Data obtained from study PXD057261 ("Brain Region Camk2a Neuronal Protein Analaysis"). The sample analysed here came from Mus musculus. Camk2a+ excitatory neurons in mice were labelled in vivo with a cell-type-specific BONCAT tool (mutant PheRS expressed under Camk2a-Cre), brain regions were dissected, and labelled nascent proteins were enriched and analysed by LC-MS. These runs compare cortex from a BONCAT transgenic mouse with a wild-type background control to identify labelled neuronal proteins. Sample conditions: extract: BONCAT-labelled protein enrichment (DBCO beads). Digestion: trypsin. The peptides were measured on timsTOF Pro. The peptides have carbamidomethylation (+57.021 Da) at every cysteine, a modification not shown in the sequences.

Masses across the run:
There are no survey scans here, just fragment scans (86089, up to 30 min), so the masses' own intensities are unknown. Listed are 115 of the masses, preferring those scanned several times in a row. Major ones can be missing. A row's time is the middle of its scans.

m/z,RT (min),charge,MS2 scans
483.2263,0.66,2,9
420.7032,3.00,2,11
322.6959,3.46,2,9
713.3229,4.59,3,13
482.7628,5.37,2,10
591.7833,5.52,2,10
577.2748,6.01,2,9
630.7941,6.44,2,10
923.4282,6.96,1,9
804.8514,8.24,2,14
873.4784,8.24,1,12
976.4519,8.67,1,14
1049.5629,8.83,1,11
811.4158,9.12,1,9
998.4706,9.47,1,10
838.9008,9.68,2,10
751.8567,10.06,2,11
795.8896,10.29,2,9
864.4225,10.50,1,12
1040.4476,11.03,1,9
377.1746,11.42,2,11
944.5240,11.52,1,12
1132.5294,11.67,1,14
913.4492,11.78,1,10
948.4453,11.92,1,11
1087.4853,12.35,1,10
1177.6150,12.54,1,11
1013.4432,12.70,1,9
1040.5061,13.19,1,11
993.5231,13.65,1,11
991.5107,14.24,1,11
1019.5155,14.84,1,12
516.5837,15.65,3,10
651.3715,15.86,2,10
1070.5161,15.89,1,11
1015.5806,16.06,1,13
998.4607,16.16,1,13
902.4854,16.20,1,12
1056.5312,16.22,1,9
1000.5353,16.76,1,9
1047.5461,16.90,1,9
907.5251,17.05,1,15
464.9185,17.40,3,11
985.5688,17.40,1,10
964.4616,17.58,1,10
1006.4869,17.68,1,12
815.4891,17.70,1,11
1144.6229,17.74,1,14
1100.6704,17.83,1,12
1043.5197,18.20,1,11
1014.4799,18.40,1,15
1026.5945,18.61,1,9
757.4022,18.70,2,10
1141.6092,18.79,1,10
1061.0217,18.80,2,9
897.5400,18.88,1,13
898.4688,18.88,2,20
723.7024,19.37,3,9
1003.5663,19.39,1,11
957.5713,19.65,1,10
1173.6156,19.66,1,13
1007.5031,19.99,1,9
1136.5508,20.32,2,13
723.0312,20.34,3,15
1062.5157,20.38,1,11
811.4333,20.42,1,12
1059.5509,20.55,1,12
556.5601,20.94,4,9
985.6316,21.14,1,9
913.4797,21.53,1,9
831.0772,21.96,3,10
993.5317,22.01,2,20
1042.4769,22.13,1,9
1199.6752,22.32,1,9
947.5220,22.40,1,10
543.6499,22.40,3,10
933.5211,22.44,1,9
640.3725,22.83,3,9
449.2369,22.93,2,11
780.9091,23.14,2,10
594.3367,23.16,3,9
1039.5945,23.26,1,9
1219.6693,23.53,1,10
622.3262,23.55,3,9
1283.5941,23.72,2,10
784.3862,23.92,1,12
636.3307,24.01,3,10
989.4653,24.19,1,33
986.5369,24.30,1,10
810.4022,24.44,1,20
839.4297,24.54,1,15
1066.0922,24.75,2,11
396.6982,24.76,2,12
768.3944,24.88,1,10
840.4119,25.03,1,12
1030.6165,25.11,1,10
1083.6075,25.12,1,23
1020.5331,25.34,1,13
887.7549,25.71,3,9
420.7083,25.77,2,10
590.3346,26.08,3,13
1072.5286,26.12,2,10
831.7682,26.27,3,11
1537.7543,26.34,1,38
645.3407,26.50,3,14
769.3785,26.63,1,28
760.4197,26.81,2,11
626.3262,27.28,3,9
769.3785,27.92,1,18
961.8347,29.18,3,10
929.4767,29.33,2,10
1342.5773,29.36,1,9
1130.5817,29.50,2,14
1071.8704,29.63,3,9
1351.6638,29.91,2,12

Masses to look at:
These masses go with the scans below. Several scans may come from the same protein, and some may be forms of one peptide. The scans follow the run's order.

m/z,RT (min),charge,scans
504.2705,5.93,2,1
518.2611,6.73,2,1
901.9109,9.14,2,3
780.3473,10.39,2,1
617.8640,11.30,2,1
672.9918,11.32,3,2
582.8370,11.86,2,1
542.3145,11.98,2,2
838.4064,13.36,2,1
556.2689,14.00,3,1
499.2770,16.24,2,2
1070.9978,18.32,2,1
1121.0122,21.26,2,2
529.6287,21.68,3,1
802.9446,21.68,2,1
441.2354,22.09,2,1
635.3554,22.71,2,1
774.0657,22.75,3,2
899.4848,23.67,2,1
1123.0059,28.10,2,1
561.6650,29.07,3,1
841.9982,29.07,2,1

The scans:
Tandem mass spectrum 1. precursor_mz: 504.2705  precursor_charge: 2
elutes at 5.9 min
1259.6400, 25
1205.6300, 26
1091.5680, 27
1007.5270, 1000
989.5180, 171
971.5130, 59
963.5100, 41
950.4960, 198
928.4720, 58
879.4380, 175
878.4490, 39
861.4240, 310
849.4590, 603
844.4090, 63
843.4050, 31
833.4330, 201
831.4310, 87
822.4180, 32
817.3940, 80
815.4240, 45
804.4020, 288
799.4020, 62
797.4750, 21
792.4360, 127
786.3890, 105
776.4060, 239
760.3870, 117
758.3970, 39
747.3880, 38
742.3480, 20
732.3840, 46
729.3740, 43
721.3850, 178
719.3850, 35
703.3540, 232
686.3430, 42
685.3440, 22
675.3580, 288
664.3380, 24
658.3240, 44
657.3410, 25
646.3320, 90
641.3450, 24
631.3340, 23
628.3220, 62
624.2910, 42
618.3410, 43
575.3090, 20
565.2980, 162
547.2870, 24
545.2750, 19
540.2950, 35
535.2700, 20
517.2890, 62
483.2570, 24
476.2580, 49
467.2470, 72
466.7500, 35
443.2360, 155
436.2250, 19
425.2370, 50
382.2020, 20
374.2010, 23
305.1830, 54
Annotation: 1007.5270: precursor | 849.4590: y8 | 861.4240: b9 | 675.3580: a7 | 804.4020: b8 | 776.4060: a8 | 703.3540: b7 | 833.4330: a9 | 950.4960: y9 | 565.2980: y5 | 443.2360: b5 | 792.4360: y7 | 786.3890: b8-H2O | 467.2470: y9-NH3++ | 844.4090: b9-NH3 | 305.1830: y3 | 425.2370: y8++ | 540.2950: b6 | 466.7500: y9-H2O++ | 843.4050: b9-H2O | 547.2870: y5-H2O | 685.3440: b7-H2O
Top candidate: GTGARPYTGK, 99%
Protein: Alanine--tRNA ligase, cytoplasmic (Aars1, Q8BGQ7)

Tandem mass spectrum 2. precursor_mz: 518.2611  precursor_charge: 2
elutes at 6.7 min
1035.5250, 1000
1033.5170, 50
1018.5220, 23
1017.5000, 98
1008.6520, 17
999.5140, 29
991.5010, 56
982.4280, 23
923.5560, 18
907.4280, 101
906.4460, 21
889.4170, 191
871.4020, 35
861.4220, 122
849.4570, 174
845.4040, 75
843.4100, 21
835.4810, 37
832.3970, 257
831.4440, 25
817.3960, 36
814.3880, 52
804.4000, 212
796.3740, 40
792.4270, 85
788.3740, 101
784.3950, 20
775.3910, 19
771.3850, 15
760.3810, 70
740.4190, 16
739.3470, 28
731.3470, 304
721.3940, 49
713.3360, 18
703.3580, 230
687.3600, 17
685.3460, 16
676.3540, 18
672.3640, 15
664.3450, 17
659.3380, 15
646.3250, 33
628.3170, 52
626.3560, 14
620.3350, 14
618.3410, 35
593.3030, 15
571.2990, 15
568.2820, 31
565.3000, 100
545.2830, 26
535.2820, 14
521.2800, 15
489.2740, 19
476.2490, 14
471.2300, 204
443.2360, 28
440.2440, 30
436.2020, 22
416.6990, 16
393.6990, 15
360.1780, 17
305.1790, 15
Against scan 1, the neutral mass is about 27.98 Da heavier. The peaks in common include scan 1's y3, y5, y7 and y8. Moved by the same mass: that scan's b6 to 568.2820, b7 to 731.3470, b8 to 832.3970, b9 to 889.4170.
Annotation: 1035.5250: precursor | 731.3470: b7 | 832.3970: b8 | 804.4000: a8 | 471.2300: b5 | 889.4170: b9 | 849.4570: y8 | 861.4220: a9 | 565.3000: y5 | 792.4270: y7 | 814.3880: b8-H2O | 721.3940: y6 | 871.4020: b9-H2O | 568.2820: b6 | 443.2360: a5 | 831.4440: y8-H2O | 436.2020: b9-H2O++ | 713.3360: b7-H2O | 416.6990: b8++ | 305.1790: y3
Top candidate: (fo)-GTGARPYTGK, 70% or GT(fo)GARPYTGK, 15% or anything else, 15%
These differ only in where the modification sits.
Protein: Alanine--tRNA ligase, cytoplasmic (Aars1, Q8BGQ7)

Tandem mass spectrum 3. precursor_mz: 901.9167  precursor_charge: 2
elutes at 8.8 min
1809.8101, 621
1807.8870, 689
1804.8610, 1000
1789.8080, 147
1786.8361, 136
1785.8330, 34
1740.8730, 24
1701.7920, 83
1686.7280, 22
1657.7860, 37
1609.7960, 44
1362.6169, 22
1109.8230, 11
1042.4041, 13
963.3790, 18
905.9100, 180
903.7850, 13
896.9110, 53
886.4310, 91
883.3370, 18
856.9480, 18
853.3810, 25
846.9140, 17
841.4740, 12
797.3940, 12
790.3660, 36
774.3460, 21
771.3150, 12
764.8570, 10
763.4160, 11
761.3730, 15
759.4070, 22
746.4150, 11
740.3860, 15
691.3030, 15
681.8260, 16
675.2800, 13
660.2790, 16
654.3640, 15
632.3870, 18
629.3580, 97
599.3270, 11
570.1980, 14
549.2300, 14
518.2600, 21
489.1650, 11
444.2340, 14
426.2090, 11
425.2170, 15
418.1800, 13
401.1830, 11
Annotation: 629.3580: y6 | 660.2790: b6 | 425.2170: b4-H2O | 740.3860: y7-H2O | 771.3150: b8-NH3
Top candidate: QNTVGCGAEGAEPQGVTK, 60% or anything else, 40%
Protein: Fructosamine-3-kinase (Fn3k, Q9ER35), if the peptide is right

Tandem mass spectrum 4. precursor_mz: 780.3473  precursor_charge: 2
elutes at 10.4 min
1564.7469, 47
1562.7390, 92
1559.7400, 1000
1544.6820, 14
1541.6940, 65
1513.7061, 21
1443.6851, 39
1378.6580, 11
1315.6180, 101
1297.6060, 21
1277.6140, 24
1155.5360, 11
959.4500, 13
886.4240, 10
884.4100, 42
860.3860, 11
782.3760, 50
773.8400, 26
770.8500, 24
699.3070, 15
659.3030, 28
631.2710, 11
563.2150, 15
Annotation: 884.4100: y8 | 1297.6060: y12 | 563.2150: b5
Top candidate: FDENGLPTHDTEGK, 60% or anything else, 40%
Protein: Cysteine--tRNA ligase, cytoplasmic (Cars1, Q9ER72), if the peptide is right

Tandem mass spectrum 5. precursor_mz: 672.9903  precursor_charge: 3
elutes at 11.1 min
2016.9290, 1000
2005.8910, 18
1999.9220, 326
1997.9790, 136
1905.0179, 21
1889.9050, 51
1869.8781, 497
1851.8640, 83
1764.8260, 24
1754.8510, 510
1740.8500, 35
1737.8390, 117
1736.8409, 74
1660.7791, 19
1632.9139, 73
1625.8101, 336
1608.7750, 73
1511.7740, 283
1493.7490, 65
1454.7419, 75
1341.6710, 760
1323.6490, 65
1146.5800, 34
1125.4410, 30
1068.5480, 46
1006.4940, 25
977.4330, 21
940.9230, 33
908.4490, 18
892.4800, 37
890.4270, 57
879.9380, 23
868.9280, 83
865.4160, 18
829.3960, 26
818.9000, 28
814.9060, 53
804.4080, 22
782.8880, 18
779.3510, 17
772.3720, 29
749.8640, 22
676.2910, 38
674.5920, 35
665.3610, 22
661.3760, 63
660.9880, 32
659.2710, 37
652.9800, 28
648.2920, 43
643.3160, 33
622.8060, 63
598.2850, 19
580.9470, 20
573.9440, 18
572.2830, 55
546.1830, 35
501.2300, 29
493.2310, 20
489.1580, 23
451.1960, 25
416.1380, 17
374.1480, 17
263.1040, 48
Annotation: 1341.6710: y12 | 1754.8510: y16 | 1869.8781: y17 | 1625.8101: y15 | 1511.7740: y14 | 1737.8390: y16-NH3 | 868.9280: y16-H2O++ | 1851.8640: y17-H2O | 1454.7419: y13 | 1736.8409: y16-H2O | 1608.7750: y15-NH3 | 1323.6490: y12-H2O | 1493.7490: y14-H2O | 622.8060: y11++ | 572.2830: y10++ | 263.1040: b2 | 648.2920: a6 | 676.2910: b6 | 659.2710: b6-NH3 | 546.1830: b5-NH3 | 1006.4940: y9 | 489.1580: b4-NH3 | 804.4080: y15-H2O++ | 416.1380: int DENG
Top candidate: FDENGLPTHDTEGKELSK, 99%
Protein: Cysteine--tRNA ligase, cytoplasmic (Cars1, Q9ER72)

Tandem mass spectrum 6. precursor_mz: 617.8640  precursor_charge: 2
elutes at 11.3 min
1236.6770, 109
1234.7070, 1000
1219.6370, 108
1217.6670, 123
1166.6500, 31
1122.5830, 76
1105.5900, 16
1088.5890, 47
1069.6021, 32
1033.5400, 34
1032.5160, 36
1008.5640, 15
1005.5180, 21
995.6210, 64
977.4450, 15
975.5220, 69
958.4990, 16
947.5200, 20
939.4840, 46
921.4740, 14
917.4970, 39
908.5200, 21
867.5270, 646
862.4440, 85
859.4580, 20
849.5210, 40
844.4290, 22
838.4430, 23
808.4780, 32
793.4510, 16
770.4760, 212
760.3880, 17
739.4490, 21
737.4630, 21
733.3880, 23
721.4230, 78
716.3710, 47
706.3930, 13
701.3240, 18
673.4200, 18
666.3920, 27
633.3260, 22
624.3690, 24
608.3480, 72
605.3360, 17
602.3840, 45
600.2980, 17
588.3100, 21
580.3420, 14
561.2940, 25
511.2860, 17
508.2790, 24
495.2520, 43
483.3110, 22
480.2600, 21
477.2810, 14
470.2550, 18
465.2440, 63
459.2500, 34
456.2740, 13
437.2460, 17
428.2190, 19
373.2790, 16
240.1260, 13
Annotation: 1234.7070: precursor | 867.5270: y8 | 770.4760: y7 | 862.4440: b8 | 975.5220: b9 | 995.6210: y9 | 465.2440: b4 | 716.3710: b7-H2O | 602.3840: y5 | 495.2520: int PPATQ | 849.5210: y8-H2O | 624.3690: int PATQLL | 844.4290: b8-H2O | 673.4200: y6 | 437.2460: a4 | 511.2860: int PATQL | 958.4990: b9-NH3 | 373.2790: y3
Top candidate: (pyro)-EQKPPATQLLK, 65% or anything else, 35%
Protein: Cysteine--tRNA ligase, cytoplasmic (Cars1, Q9ER72), if the peptide is right

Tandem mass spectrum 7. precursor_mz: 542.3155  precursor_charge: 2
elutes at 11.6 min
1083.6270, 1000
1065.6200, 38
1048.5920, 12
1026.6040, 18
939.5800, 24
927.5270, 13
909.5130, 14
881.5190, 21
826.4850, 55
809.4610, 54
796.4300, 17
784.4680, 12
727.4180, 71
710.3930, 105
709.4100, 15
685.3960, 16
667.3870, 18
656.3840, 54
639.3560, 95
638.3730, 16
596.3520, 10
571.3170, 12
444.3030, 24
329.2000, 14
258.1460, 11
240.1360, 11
Annotation: 1083.6270: precursor | 710.3930: y6-NH3 | 639.3560: y5-NH3 | 727.4180: y6 | 826.4850: y7 | 809.4610: y7-NH3 | 656.3840: y5 | 444.3030: y3 | 939.5800: y8 | 881.5190: a9 | 1026.6040: y9 | 796.4300: b8 | 638.3730: y5-H2O | 709.4100: y6-H2O | 909.5130: b9 | 240.1360: b3-H2O | 258.1460: b3
Top candidate: GSLVAPDRLR, 99%
Protein: Alanine--tRNA ligase, cytoplasmic (Aars1, Q8BGQ7)

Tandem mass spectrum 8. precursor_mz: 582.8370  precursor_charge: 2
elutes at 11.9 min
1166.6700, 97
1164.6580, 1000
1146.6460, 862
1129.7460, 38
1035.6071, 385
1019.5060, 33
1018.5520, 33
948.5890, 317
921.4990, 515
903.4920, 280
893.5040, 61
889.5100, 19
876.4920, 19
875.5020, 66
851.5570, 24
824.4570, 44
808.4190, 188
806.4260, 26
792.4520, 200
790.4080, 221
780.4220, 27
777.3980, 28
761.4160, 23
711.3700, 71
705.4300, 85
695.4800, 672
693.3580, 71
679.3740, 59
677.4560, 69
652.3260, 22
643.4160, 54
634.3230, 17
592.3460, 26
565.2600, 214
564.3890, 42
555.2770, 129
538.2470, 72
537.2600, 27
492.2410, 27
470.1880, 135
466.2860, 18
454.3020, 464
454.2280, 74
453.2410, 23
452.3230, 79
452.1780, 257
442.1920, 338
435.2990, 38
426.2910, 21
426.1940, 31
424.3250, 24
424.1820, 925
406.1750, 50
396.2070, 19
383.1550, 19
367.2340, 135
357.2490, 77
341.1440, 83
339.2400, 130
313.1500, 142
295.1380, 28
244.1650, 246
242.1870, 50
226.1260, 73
Annotation: 1164.6580: precursor | 695.4800: y6 | 921.4990: b9 | 454.3020: y4 | 1035.6071: y10 | 442.1920: a5 | 948.5890: y9 | 903.4920: b9-H2O | 452.1780: b5-H2O | 244.1650: y2 | 790.4080: b8-H2O | 565.2600: b6-H2O | 808.4190: b8 | 470.1880: b5 | 339.2400: y3-H2O | 341.1440: int SD(-h2o)GV | 452.3230: int LKPL | 357.2490: y3 | 693.3580: b7-H2O | 711.3700: b7 | 893.5040: a9 | 242.1870: int LK | 1018.5520: b10 | 780.4220: a8 | 851.5570: y8 | 426.2910: y8++ | 396.2070: b8-NH3++ | 466.2860: y9-NH3++
Top candidate: ESD(-h2o)GVLKPLPK, 85% or ES(-h2o)DGVLKPLPK, 5%
These differ only in where the modification sits.
Protein: Alanine--tRNA ligase, cytoplasmic (Aars1, Q8BGQ7)

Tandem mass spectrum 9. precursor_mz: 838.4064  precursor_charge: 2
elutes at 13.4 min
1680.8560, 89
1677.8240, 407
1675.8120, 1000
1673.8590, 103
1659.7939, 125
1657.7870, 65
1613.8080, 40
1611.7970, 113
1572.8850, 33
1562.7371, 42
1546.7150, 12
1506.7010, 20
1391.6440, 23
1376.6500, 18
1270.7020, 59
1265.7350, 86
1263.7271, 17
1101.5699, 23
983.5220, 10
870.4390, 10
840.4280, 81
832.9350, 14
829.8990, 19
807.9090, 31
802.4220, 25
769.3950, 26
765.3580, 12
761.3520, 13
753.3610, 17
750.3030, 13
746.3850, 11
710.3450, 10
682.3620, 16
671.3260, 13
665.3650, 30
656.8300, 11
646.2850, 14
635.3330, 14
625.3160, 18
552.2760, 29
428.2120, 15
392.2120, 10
Annotation: 1675.8120: precursor | 1562.7371: y13 | 665.3650: y5 | 552.2760: y4 | 802.4220: y6 | 1101.5699: y9 | 829.8990: precursor-NH3++ | 1376.6500: y11 | 753.3610: y12++ | 428.2120: b4 | 646.2850: b6 | 765.3580: b13++
Top candidate: LGEQM(ox)ADLHLYNQK, 90%
Protein: Fructosamine-3-kinase (Fn3k, Q9ER35)

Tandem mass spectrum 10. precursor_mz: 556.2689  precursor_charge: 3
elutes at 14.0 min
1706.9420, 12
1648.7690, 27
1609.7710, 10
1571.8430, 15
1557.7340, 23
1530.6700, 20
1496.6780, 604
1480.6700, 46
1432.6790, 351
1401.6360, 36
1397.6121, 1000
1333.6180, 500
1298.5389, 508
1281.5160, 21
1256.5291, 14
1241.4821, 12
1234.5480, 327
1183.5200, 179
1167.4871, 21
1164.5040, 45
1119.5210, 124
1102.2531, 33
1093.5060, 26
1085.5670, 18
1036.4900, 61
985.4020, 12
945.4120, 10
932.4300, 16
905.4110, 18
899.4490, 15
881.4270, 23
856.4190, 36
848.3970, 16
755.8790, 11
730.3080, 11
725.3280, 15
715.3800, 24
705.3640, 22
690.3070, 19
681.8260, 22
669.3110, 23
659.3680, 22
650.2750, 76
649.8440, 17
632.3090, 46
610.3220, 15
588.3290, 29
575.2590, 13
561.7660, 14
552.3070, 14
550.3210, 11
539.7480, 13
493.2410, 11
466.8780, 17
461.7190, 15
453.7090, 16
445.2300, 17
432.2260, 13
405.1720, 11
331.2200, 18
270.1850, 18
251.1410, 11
Annotation: 1397.6121: y11 | 1496.6780: y12 | 1298.5389: y10 | 1333.6180: y11-CH4SO | 1432.6790: y12-CH4SO | 1234.5480: y10-CH4SO | 1183.5200: y9 | 1119.5210: y9-CH4SO | 1036.4900: y8 | 1281.5160: y10-NH3 | 690.3070: y11-H2O++ | 270.1850: b3 | 905.4110: y7-NH3 | 331.2200: y2 | 932.4300: b9-NH3 | 848.3970: y6-NH3 | 461.7190: y7++ | 1609.7710: y13
Top candidate: GLVVDM(ox)NGFEEERR, 99%
Protein: Alanine--tRNA ligase, cytoplasmic (Aars1, Q8BGQ7)

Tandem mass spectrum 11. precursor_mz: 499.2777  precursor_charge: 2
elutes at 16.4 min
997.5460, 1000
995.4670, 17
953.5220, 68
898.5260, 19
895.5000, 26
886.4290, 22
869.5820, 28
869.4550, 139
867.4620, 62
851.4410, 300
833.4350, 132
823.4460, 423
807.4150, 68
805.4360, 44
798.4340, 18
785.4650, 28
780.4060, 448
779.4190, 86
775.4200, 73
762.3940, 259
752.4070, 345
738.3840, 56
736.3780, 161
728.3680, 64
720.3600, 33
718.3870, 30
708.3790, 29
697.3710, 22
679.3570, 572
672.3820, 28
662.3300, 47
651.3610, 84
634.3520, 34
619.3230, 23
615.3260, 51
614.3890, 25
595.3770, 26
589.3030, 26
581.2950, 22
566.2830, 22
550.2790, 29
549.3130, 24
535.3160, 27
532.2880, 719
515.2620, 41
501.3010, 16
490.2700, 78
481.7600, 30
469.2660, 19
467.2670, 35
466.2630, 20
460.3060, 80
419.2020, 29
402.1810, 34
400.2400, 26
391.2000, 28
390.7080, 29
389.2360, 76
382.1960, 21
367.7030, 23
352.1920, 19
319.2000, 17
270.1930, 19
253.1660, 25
Annotation: 997.5460: precursor | 532.2880: b4 | 679.3570: b5 | 780.4060: b6 | 823.4460: a7 | 752.4070: a6 | 851.4410: b7 | 762.3940: b6-H2O | 833.4350: b7-H2O | 651.3610: a5 | 490.2700: precursor-H2O++ | 728.3680: y6 | 662.3300: b5-NH3 | 515.2620: b4-NH3 | 390.7080: b6++ | 419.2020: int RFD | 400.2400: b3-NH3 | 253.1660: b2-NH3 | 581.2950: y5 | 382.1960: b6-NH3++ | 466.2630: y4 | 270.1930: b2 | 319.2000: y3
Top candidate: LRFDFTAK, 99%
Protein: Alanine--tRNA ligase, cytoplasmic (Aars1, Q8BGQ7)

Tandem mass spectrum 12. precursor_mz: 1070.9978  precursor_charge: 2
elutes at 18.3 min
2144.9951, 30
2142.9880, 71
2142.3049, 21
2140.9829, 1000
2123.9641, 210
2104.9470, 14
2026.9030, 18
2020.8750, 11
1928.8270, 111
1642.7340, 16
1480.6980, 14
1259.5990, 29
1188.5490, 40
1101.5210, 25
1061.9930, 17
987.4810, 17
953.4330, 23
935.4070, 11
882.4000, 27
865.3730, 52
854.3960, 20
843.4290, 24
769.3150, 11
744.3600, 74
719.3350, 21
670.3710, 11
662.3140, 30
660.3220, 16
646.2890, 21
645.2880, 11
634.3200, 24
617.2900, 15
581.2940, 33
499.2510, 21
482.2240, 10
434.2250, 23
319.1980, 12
Annotation: 2140.9829: precursor | 1928.8270: y18 | 744.3600: y6 | 865.3730: b8-NH3 | 1188.5490: y11 | 581.2940: y5 | 662.3140: b6 | 1259.5990: y12 | 882.4000: b8 | 1101.5210: y10 | 843.4290: y7 | 634.3200: a6 | 434.2250: y4 | 953.4330: b9 | 719.3350: b7 | 499.2510: b5 | 987.4810: y9 | 1061.9930: precursor-H2O++ | 1642.7340: y15 | 319.1980: y3 | 645.2880: b6-NH3 | 482.2240: b5-NH3
Top candidate: IVDNGYGYASNGSVYFDTAK, 99%
Protein: Cysteine--tRNA ligase, cytoplasmic (Cars1, Q9ER72)

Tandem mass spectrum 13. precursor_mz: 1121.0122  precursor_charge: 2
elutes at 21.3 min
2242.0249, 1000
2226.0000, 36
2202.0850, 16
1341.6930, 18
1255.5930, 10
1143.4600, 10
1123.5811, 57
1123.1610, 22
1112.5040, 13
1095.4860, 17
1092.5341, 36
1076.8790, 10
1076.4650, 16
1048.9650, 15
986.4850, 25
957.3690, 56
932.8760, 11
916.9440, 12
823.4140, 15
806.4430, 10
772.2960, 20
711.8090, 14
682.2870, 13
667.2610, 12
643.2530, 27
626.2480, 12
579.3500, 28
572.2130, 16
Annotation: 957.3690: b8 | 579.3500: y5 | 643.2530: b5 | 986.4850: y8 | 772.2960: b6 | 1341.6930: y12 | 572.2130: b4 | 823.4140: y7 | 1112.5040: precursor-NH3++ | 916.9440: y16++
Top candidate: TCFYAEQGGQIYDEGYLVK, 90%
Protein: Alanine--tRNA ligase, cytoplasmic (Aars1, Q8BGQ7)

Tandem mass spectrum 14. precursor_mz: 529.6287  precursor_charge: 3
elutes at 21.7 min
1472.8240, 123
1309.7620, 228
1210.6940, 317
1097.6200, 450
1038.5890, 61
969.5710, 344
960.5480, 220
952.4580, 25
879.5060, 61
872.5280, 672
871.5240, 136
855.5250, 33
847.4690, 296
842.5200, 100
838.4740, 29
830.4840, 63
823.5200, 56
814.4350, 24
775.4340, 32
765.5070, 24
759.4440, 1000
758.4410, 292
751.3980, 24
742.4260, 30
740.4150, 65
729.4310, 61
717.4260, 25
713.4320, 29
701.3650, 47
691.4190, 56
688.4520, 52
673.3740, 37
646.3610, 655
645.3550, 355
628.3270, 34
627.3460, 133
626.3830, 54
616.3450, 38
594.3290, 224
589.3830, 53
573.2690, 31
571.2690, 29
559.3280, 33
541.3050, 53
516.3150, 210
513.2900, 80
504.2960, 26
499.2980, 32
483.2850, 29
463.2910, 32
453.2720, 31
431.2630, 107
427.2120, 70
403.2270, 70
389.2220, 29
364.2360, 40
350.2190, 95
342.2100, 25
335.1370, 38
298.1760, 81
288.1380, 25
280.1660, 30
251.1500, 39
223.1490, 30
Annotation: 1097.6200: y10 | 1210.6940: y11 | 847.4690: y8 | 1309.7620: y12 | 594.3290: y5 | 960.5480: y9 | 1472.8240: y13 | 431.2630: y4 | 350.2190: int VLH | 740.4150: b7 | 364.2360: int LHI | 335.1370: int YGN
Top candidate: GGYVLHIGT(-h2o)IYGNLK, 85% or anything else, 15%
Protein: Alanine--tRNA ligase, cytoplasmic (Aars1, Q8BGQ7)

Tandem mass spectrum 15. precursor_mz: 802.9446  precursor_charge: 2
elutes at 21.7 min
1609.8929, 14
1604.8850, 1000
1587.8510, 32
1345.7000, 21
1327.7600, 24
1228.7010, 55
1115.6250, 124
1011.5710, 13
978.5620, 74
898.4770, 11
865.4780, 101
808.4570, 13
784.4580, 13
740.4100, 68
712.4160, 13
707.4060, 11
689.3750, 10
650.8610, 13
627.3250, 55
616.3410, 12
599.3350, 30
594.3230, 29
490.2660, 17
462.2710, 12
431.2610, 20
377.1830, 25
Relative to scan 14, this peptide measures about 18.01 Da heavier. Recurring here: scan 14's b7, y4 and y5. Shifted by that mass: scan 14's y8 to 865.4780, y9 to 978.5620, y10 to 1115.6250, y11 to 1228.7010, y12 to 1327.7600.
Annotation: 1604.8850: precursor | 1115.6250: y10 | 865.4780: y8 | 978.5620: y9 | 740.4100: b7 | 1228.7010: y11 | 627.3250: b6 | 594.3230: y5 | 377.1830: b4 | 1327.7600: y12 | 1345.7000: b13 | 431.2610: y4 | 490.2660: b5 | 1011.5710: b10 | 808.4570: y7 | 712.4160: a7 | 462.2710: a5 | 898.4770: b9 | 707.4060: y6
Top candidate: GGYVLHIGTIYGNLK, 99%
Protein: Alanine--tRNA ligase, cytoplasmic (Aars1, Q8BGQ7)

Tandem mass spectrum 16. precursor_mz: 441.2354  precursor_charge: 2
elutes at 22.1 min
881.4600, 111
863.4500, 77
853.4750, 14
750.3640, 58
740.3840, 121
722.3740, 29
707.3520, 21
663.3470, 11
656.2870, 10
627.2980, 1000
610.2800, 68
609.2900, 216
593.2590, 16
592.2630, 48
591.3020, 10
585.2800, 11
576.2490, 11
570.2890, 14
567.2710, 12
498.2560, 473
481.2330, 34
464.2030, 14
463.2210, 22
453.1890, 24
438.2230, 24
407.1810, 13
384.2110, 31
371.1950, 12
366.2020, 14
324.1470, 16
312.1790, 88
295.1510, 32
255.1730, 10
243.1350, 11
Annotation: none
Top candidate: no reliable match

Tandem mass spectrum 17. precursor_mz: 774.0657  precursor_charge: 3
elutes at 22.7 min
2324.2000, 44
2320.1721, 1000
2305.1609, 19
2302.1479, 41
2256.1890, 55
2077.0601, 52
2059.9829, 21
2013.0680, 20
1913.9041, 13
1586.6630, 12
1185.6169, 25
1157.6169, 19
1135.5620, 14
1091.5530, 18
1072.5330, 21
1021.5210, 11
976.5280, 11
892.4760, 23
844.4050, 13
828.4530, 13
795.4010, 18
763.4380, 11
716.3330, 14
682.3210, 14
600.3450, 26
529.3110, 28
Annotation: 2320.1721: precursor | 2077.0601: y17 | 1185.6169: b10 | 892.4760: y7 | 1072.5330: b9 | 1157.6169: a10 | 1135.5620: y9 | 716.3330: b6 | 1913.9041: b16 | 1021.5210: y8 | 763.4380: y6
Top candidate: KDPEM(ox)VKDIINEEEVQFLK, 90%
Protein: Alanine--tRNA ligase, cytoplasmic (Aars1, Q8BGQ7)

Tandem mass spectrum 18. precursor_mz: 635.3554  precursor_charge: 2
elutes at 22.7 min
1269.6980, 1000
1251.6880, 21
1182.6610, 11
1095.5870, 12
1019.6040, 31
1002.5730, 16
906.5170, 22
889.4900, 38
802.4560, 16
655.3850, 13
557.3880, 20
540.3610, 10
Annotation: 1269.6980: precursor | 889.4900: y7-NH3 | 1019.6040: y8 | 906.5170: y7 | 557.3880: y4 | 802.4560: y6-NH3 | 1002.5730: y8-NH3 | 655.3850: y5-NH3 | 1095.5870: b9 | 1182.6610: y9 | 540.3610: y4-NH3
Top candidate: SYISFDILRR, 99%
Protein: Cysteine--tRNA ligase, cytoplasmic (Cars1, Q9ER72)

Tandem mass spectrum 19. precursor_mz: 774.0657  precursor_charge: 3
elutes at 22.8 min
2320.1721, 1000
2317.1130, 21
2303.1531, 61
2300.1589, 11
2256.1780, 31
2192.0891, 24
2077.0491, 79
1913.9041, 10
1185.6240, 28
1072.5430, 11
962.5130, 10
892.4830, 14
Same precursor as scan 17 and at about the same time. Recurring here: scan 17's b9, b10, b16, y7 and y17.
Annotation: 2320.1721: precursor | 2077.0491: y17 | 1185.6240: b10 | 2192.0891: y18 | 892.4830: y7 | 1072.5430: b9 | 1913.9041: b16
Top candidate: KDPEM(ox)VKDIINEEEVQFLK, 90%
Protein: Alanine--tRNA ligase, cytoplasmic (Aars1, Q8BGQ7)

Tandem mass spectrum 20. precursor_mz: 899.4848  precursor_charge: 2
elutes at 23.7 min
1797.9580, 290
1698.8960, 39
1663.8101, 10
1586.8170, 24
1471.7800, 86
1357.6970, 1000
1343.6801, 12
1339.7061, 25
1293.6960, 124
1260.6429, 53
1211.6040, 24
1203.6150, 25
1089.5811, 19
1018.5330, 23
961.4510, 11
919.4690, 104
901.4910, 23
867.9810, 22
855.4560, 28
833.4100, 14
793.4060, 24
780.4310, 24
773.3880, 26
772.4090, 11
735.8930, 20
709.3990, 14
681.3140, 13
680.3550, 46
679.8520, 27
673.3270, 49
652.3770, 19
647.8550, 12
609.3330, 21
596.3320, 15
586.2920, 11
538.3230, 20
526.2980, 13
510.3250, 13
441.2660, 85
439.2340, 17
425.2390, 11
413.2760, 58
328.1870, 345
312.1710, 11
Annotation: 1357.6970: y13 | 328.1870: b3 | 1797.9580: precursor | 1293.6960: y13-CH4SO | 919.4690: y7 | 441.2660: b4 | 413.2760: a4 | 1260.6429: y12 | 673.3270: y5 | 1698.8960: y16 | 1339.7061: y13-H2O | 1203.6150: y11 | 793.4060: y15++ | 780.4310: b9 | 1018.5330: y8 | 609.3330: y5-CH4SO | 538.3230: b5 | 735.8930: y14++ | 1089.5811: y9 | 652.3770: b7 | 439.2340: int PGGGAV | 709.3990: b8 | 526.2980: y4 | 772.4090: y6
Top candidate: VIDLPGGGAVFVM(ox)EHLK, 99%
Protein: Fructosamine-3-kinase (Fn3k, Q9ER35)

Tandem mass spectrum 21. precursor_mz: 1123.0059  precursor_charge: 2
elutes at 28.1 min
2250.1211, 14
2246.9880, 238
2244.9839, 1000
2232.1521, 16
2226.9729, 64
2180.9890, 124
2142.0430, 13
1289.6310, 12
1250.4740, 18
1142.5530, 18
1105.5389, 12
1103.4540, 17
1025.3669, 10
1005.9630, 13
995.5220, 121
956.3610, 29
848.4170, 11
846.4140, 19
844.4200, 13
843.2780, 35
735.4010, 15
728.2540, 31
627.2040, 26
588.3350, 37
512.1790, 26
Annotation: 2244.9839: precursor | 995.5220: y8 | 588.3350: y5 | 843.2780: b7 | 728.2540: b6 | 956.3610: b8 | 627.2040: b5 | 512.1790: b4 | 1142.5530: y9 | 1250.4740: b10 | 1103.4540: b9 | 735.4010: y6 | 1005.9630: y16++ | 1289.6310: y10
Top candidate: M(ox)SNYDTDLFM(ox)PYFEAIQK, 99%
Protein: Alanine--tRNA ligase, cytoplasmic (Aars1, Q8BGQ7)

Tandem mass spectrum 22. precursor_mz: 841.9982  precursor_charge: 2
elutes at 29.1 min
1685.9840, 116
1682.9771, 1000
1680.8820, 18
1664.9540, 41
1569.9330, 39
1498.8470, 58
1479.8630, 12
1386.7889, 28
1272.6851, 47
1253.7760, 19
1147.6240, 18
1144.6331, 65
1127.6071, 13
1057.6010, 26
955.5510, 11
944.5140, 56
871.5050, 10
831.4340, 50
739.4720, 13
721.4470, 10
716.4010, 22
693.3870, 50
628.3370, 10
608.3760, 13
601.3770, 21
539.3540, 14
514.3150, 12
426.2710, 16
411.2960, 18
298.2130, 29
Annotation: 1682.9771: precursor | 1144.6331: y10 | 1498.8470: y13 | 944.5140: y8 | 693.3870: y12++ | 831.4340: y7 | 1272.6851: y11 | 298.2130: b3 | 1057.6010: y9 | 716.4010: y6 | 601.3770: y5 | 411.2960: b4 | 426.2710: int ALLQ | 539.3540: b5 | 608.3760: b6-H2O | 1127.6071: y10-NH3 | 739.4720: b7 | 628.3370: y11-NH3++ | 721.4470: b7-H2O
Top candidate: IALLQSLLDDANLRK, 99%
Protein: Protein Hook homolog 3 (Hook3, Q8BUK6)

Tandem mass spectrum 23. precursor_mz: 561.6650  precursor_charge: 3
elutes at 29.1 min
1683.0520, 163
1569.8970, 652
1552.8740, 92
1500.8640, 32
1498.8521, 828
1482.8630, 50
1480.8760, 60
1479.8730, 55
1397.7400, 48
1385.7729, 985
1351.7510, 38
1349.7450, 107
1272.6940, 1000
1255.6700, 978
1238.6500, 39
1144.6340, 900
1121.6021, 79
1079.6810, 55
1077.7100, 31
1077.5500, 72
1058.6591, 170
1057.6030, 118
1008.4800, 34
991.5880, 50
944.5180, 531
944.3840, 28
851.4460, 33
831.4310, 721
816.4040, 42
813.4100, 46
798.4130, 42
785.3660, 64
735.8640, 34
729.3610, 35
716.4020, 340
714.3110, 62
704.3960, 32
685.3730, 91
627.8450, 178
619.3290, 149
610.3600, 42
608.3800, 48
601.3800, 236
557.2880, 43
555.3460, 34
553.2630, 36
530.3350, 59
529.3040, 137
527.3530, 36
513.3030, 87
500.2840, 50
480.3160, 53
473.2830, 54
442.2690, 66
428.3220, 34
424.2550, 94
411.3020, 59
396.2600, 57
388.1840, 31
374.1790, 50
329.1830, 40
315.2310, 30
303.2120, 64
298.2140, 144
Same neutral mass as scan 22, in a different charge state and at about the same time. Recurring here: scan 22's y5, y6, y7, y8, y9, y10, y11 and y13.
Annotation: 1272.6940: y11 | 1385.7729: y12 | 1255.6700: y11-NH3 | 1144.6340: y10 | 1498.8521: y13 | 831.4310: y7 | 1569.8970: y14 | 944.5180: y8 | 716.4020: y6 | 601.3800: y5 | 627.8450: y11-H2O++ | 298.2140: b3 | 529.3040: y9++ | 1057.6030: y9 | 1552.8740: y14-NH3 | 442.2690: int LLQS | 303.2120: y2 | 530.3350: y4 | 411.3020: b4 | 608.3800: b6-H2O | 329.1830: int LQS
Top candidate: IALLQSLLDDANLRK, 99%
Protein: Protein Hook homolog 3 (Hook3, Q8BUK6)

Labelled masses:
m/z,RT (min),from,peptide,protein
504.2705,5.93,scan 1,GTGARPYTGK,Aars1
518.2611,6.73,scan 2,(fo)-GTGARPYTGK (site uncertain),Aars1
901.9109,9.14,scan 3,QNTVGCGAEGAEPQGVTK (uncertain),"Fn3k, if the peptide is right"
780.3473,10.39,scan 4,FDENGLPTHDTEGK (uncertain),"Cars1, if the peptide is right"
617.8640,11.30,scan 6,(pyro)-EQKPPATQLLK (uncertain),"Cars1, if the peptide is right"
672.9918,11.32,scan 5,FDENGLPTHDTEGKELSK,Cars1
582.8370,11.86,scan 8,ESD(-h2o)GVLKPLPK (site uncertain),Aars1
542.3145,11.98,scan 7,GSLVAPDRLR,Aars1
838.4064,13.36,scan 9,LGEQM(ox)ADLHLYNQK,Fn3k
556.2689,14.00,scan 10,GLVVDM(ox)NGFEEERR,Aars1
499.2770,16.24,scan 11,LRFDFTAK,Aars1
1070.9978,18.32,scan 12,IVDNGYGYASNGSVYFDTAK,Cars1
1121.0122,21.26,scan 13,TCFYAEQGGQIYDEGYLVK,Aars1
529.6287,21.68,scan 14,GGYVLHIGT(-h2o)IYGNLK,Aars1
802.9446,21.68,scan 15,GGYVLHIGTIYGNLK,Aars1
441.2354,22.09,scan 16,unassigned,-
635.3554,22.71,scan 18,SYISFDILRR,Cars1
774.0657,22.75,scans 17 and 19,KDPEM(ox)VKDIINEEEVQFLK,Aars1
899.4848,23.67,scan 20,VIDLPGGGAVFVM(ox)EHLK,Fn3k
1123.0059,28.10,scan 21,M(ox)SNYDTDLFM(ox)PYFEAIQK,Aars1
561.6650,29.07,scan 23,IALLQSLLDDANLRK,Hook3
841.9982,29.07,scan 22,IALLQSLLDDANLRK,Hook3

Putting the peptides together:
- Scans 1, 2, 7, 8, 10, 11, 13, 14, 15, 17, 19 and 21: 9 peptides of Alanine--tRNA ligase, cytoplasmic (Aars1, Q8BGQ7). These scans cover residues 225-235, 255-282, 366-384, 433-446, 532-550, 570-584 and 626-641 of its 968 residues.
- Scans 5, 12 and 18: 3 peptides of Cysteine--tRNA ligase, cytoplasmic (Cars1, Q9ER72). These scans cover residues 153-162, 338-357 and 784-801 of its 831 residues. Scans 4 and 6 may belong here too.
- Scans 9 and 20: 2 peptides of Fructosamine-3-kinase (Fn3k, Q9ER35). These scans cover residues 76-92 and 103-116 of its 309 residues. Scan 3 may belong here too.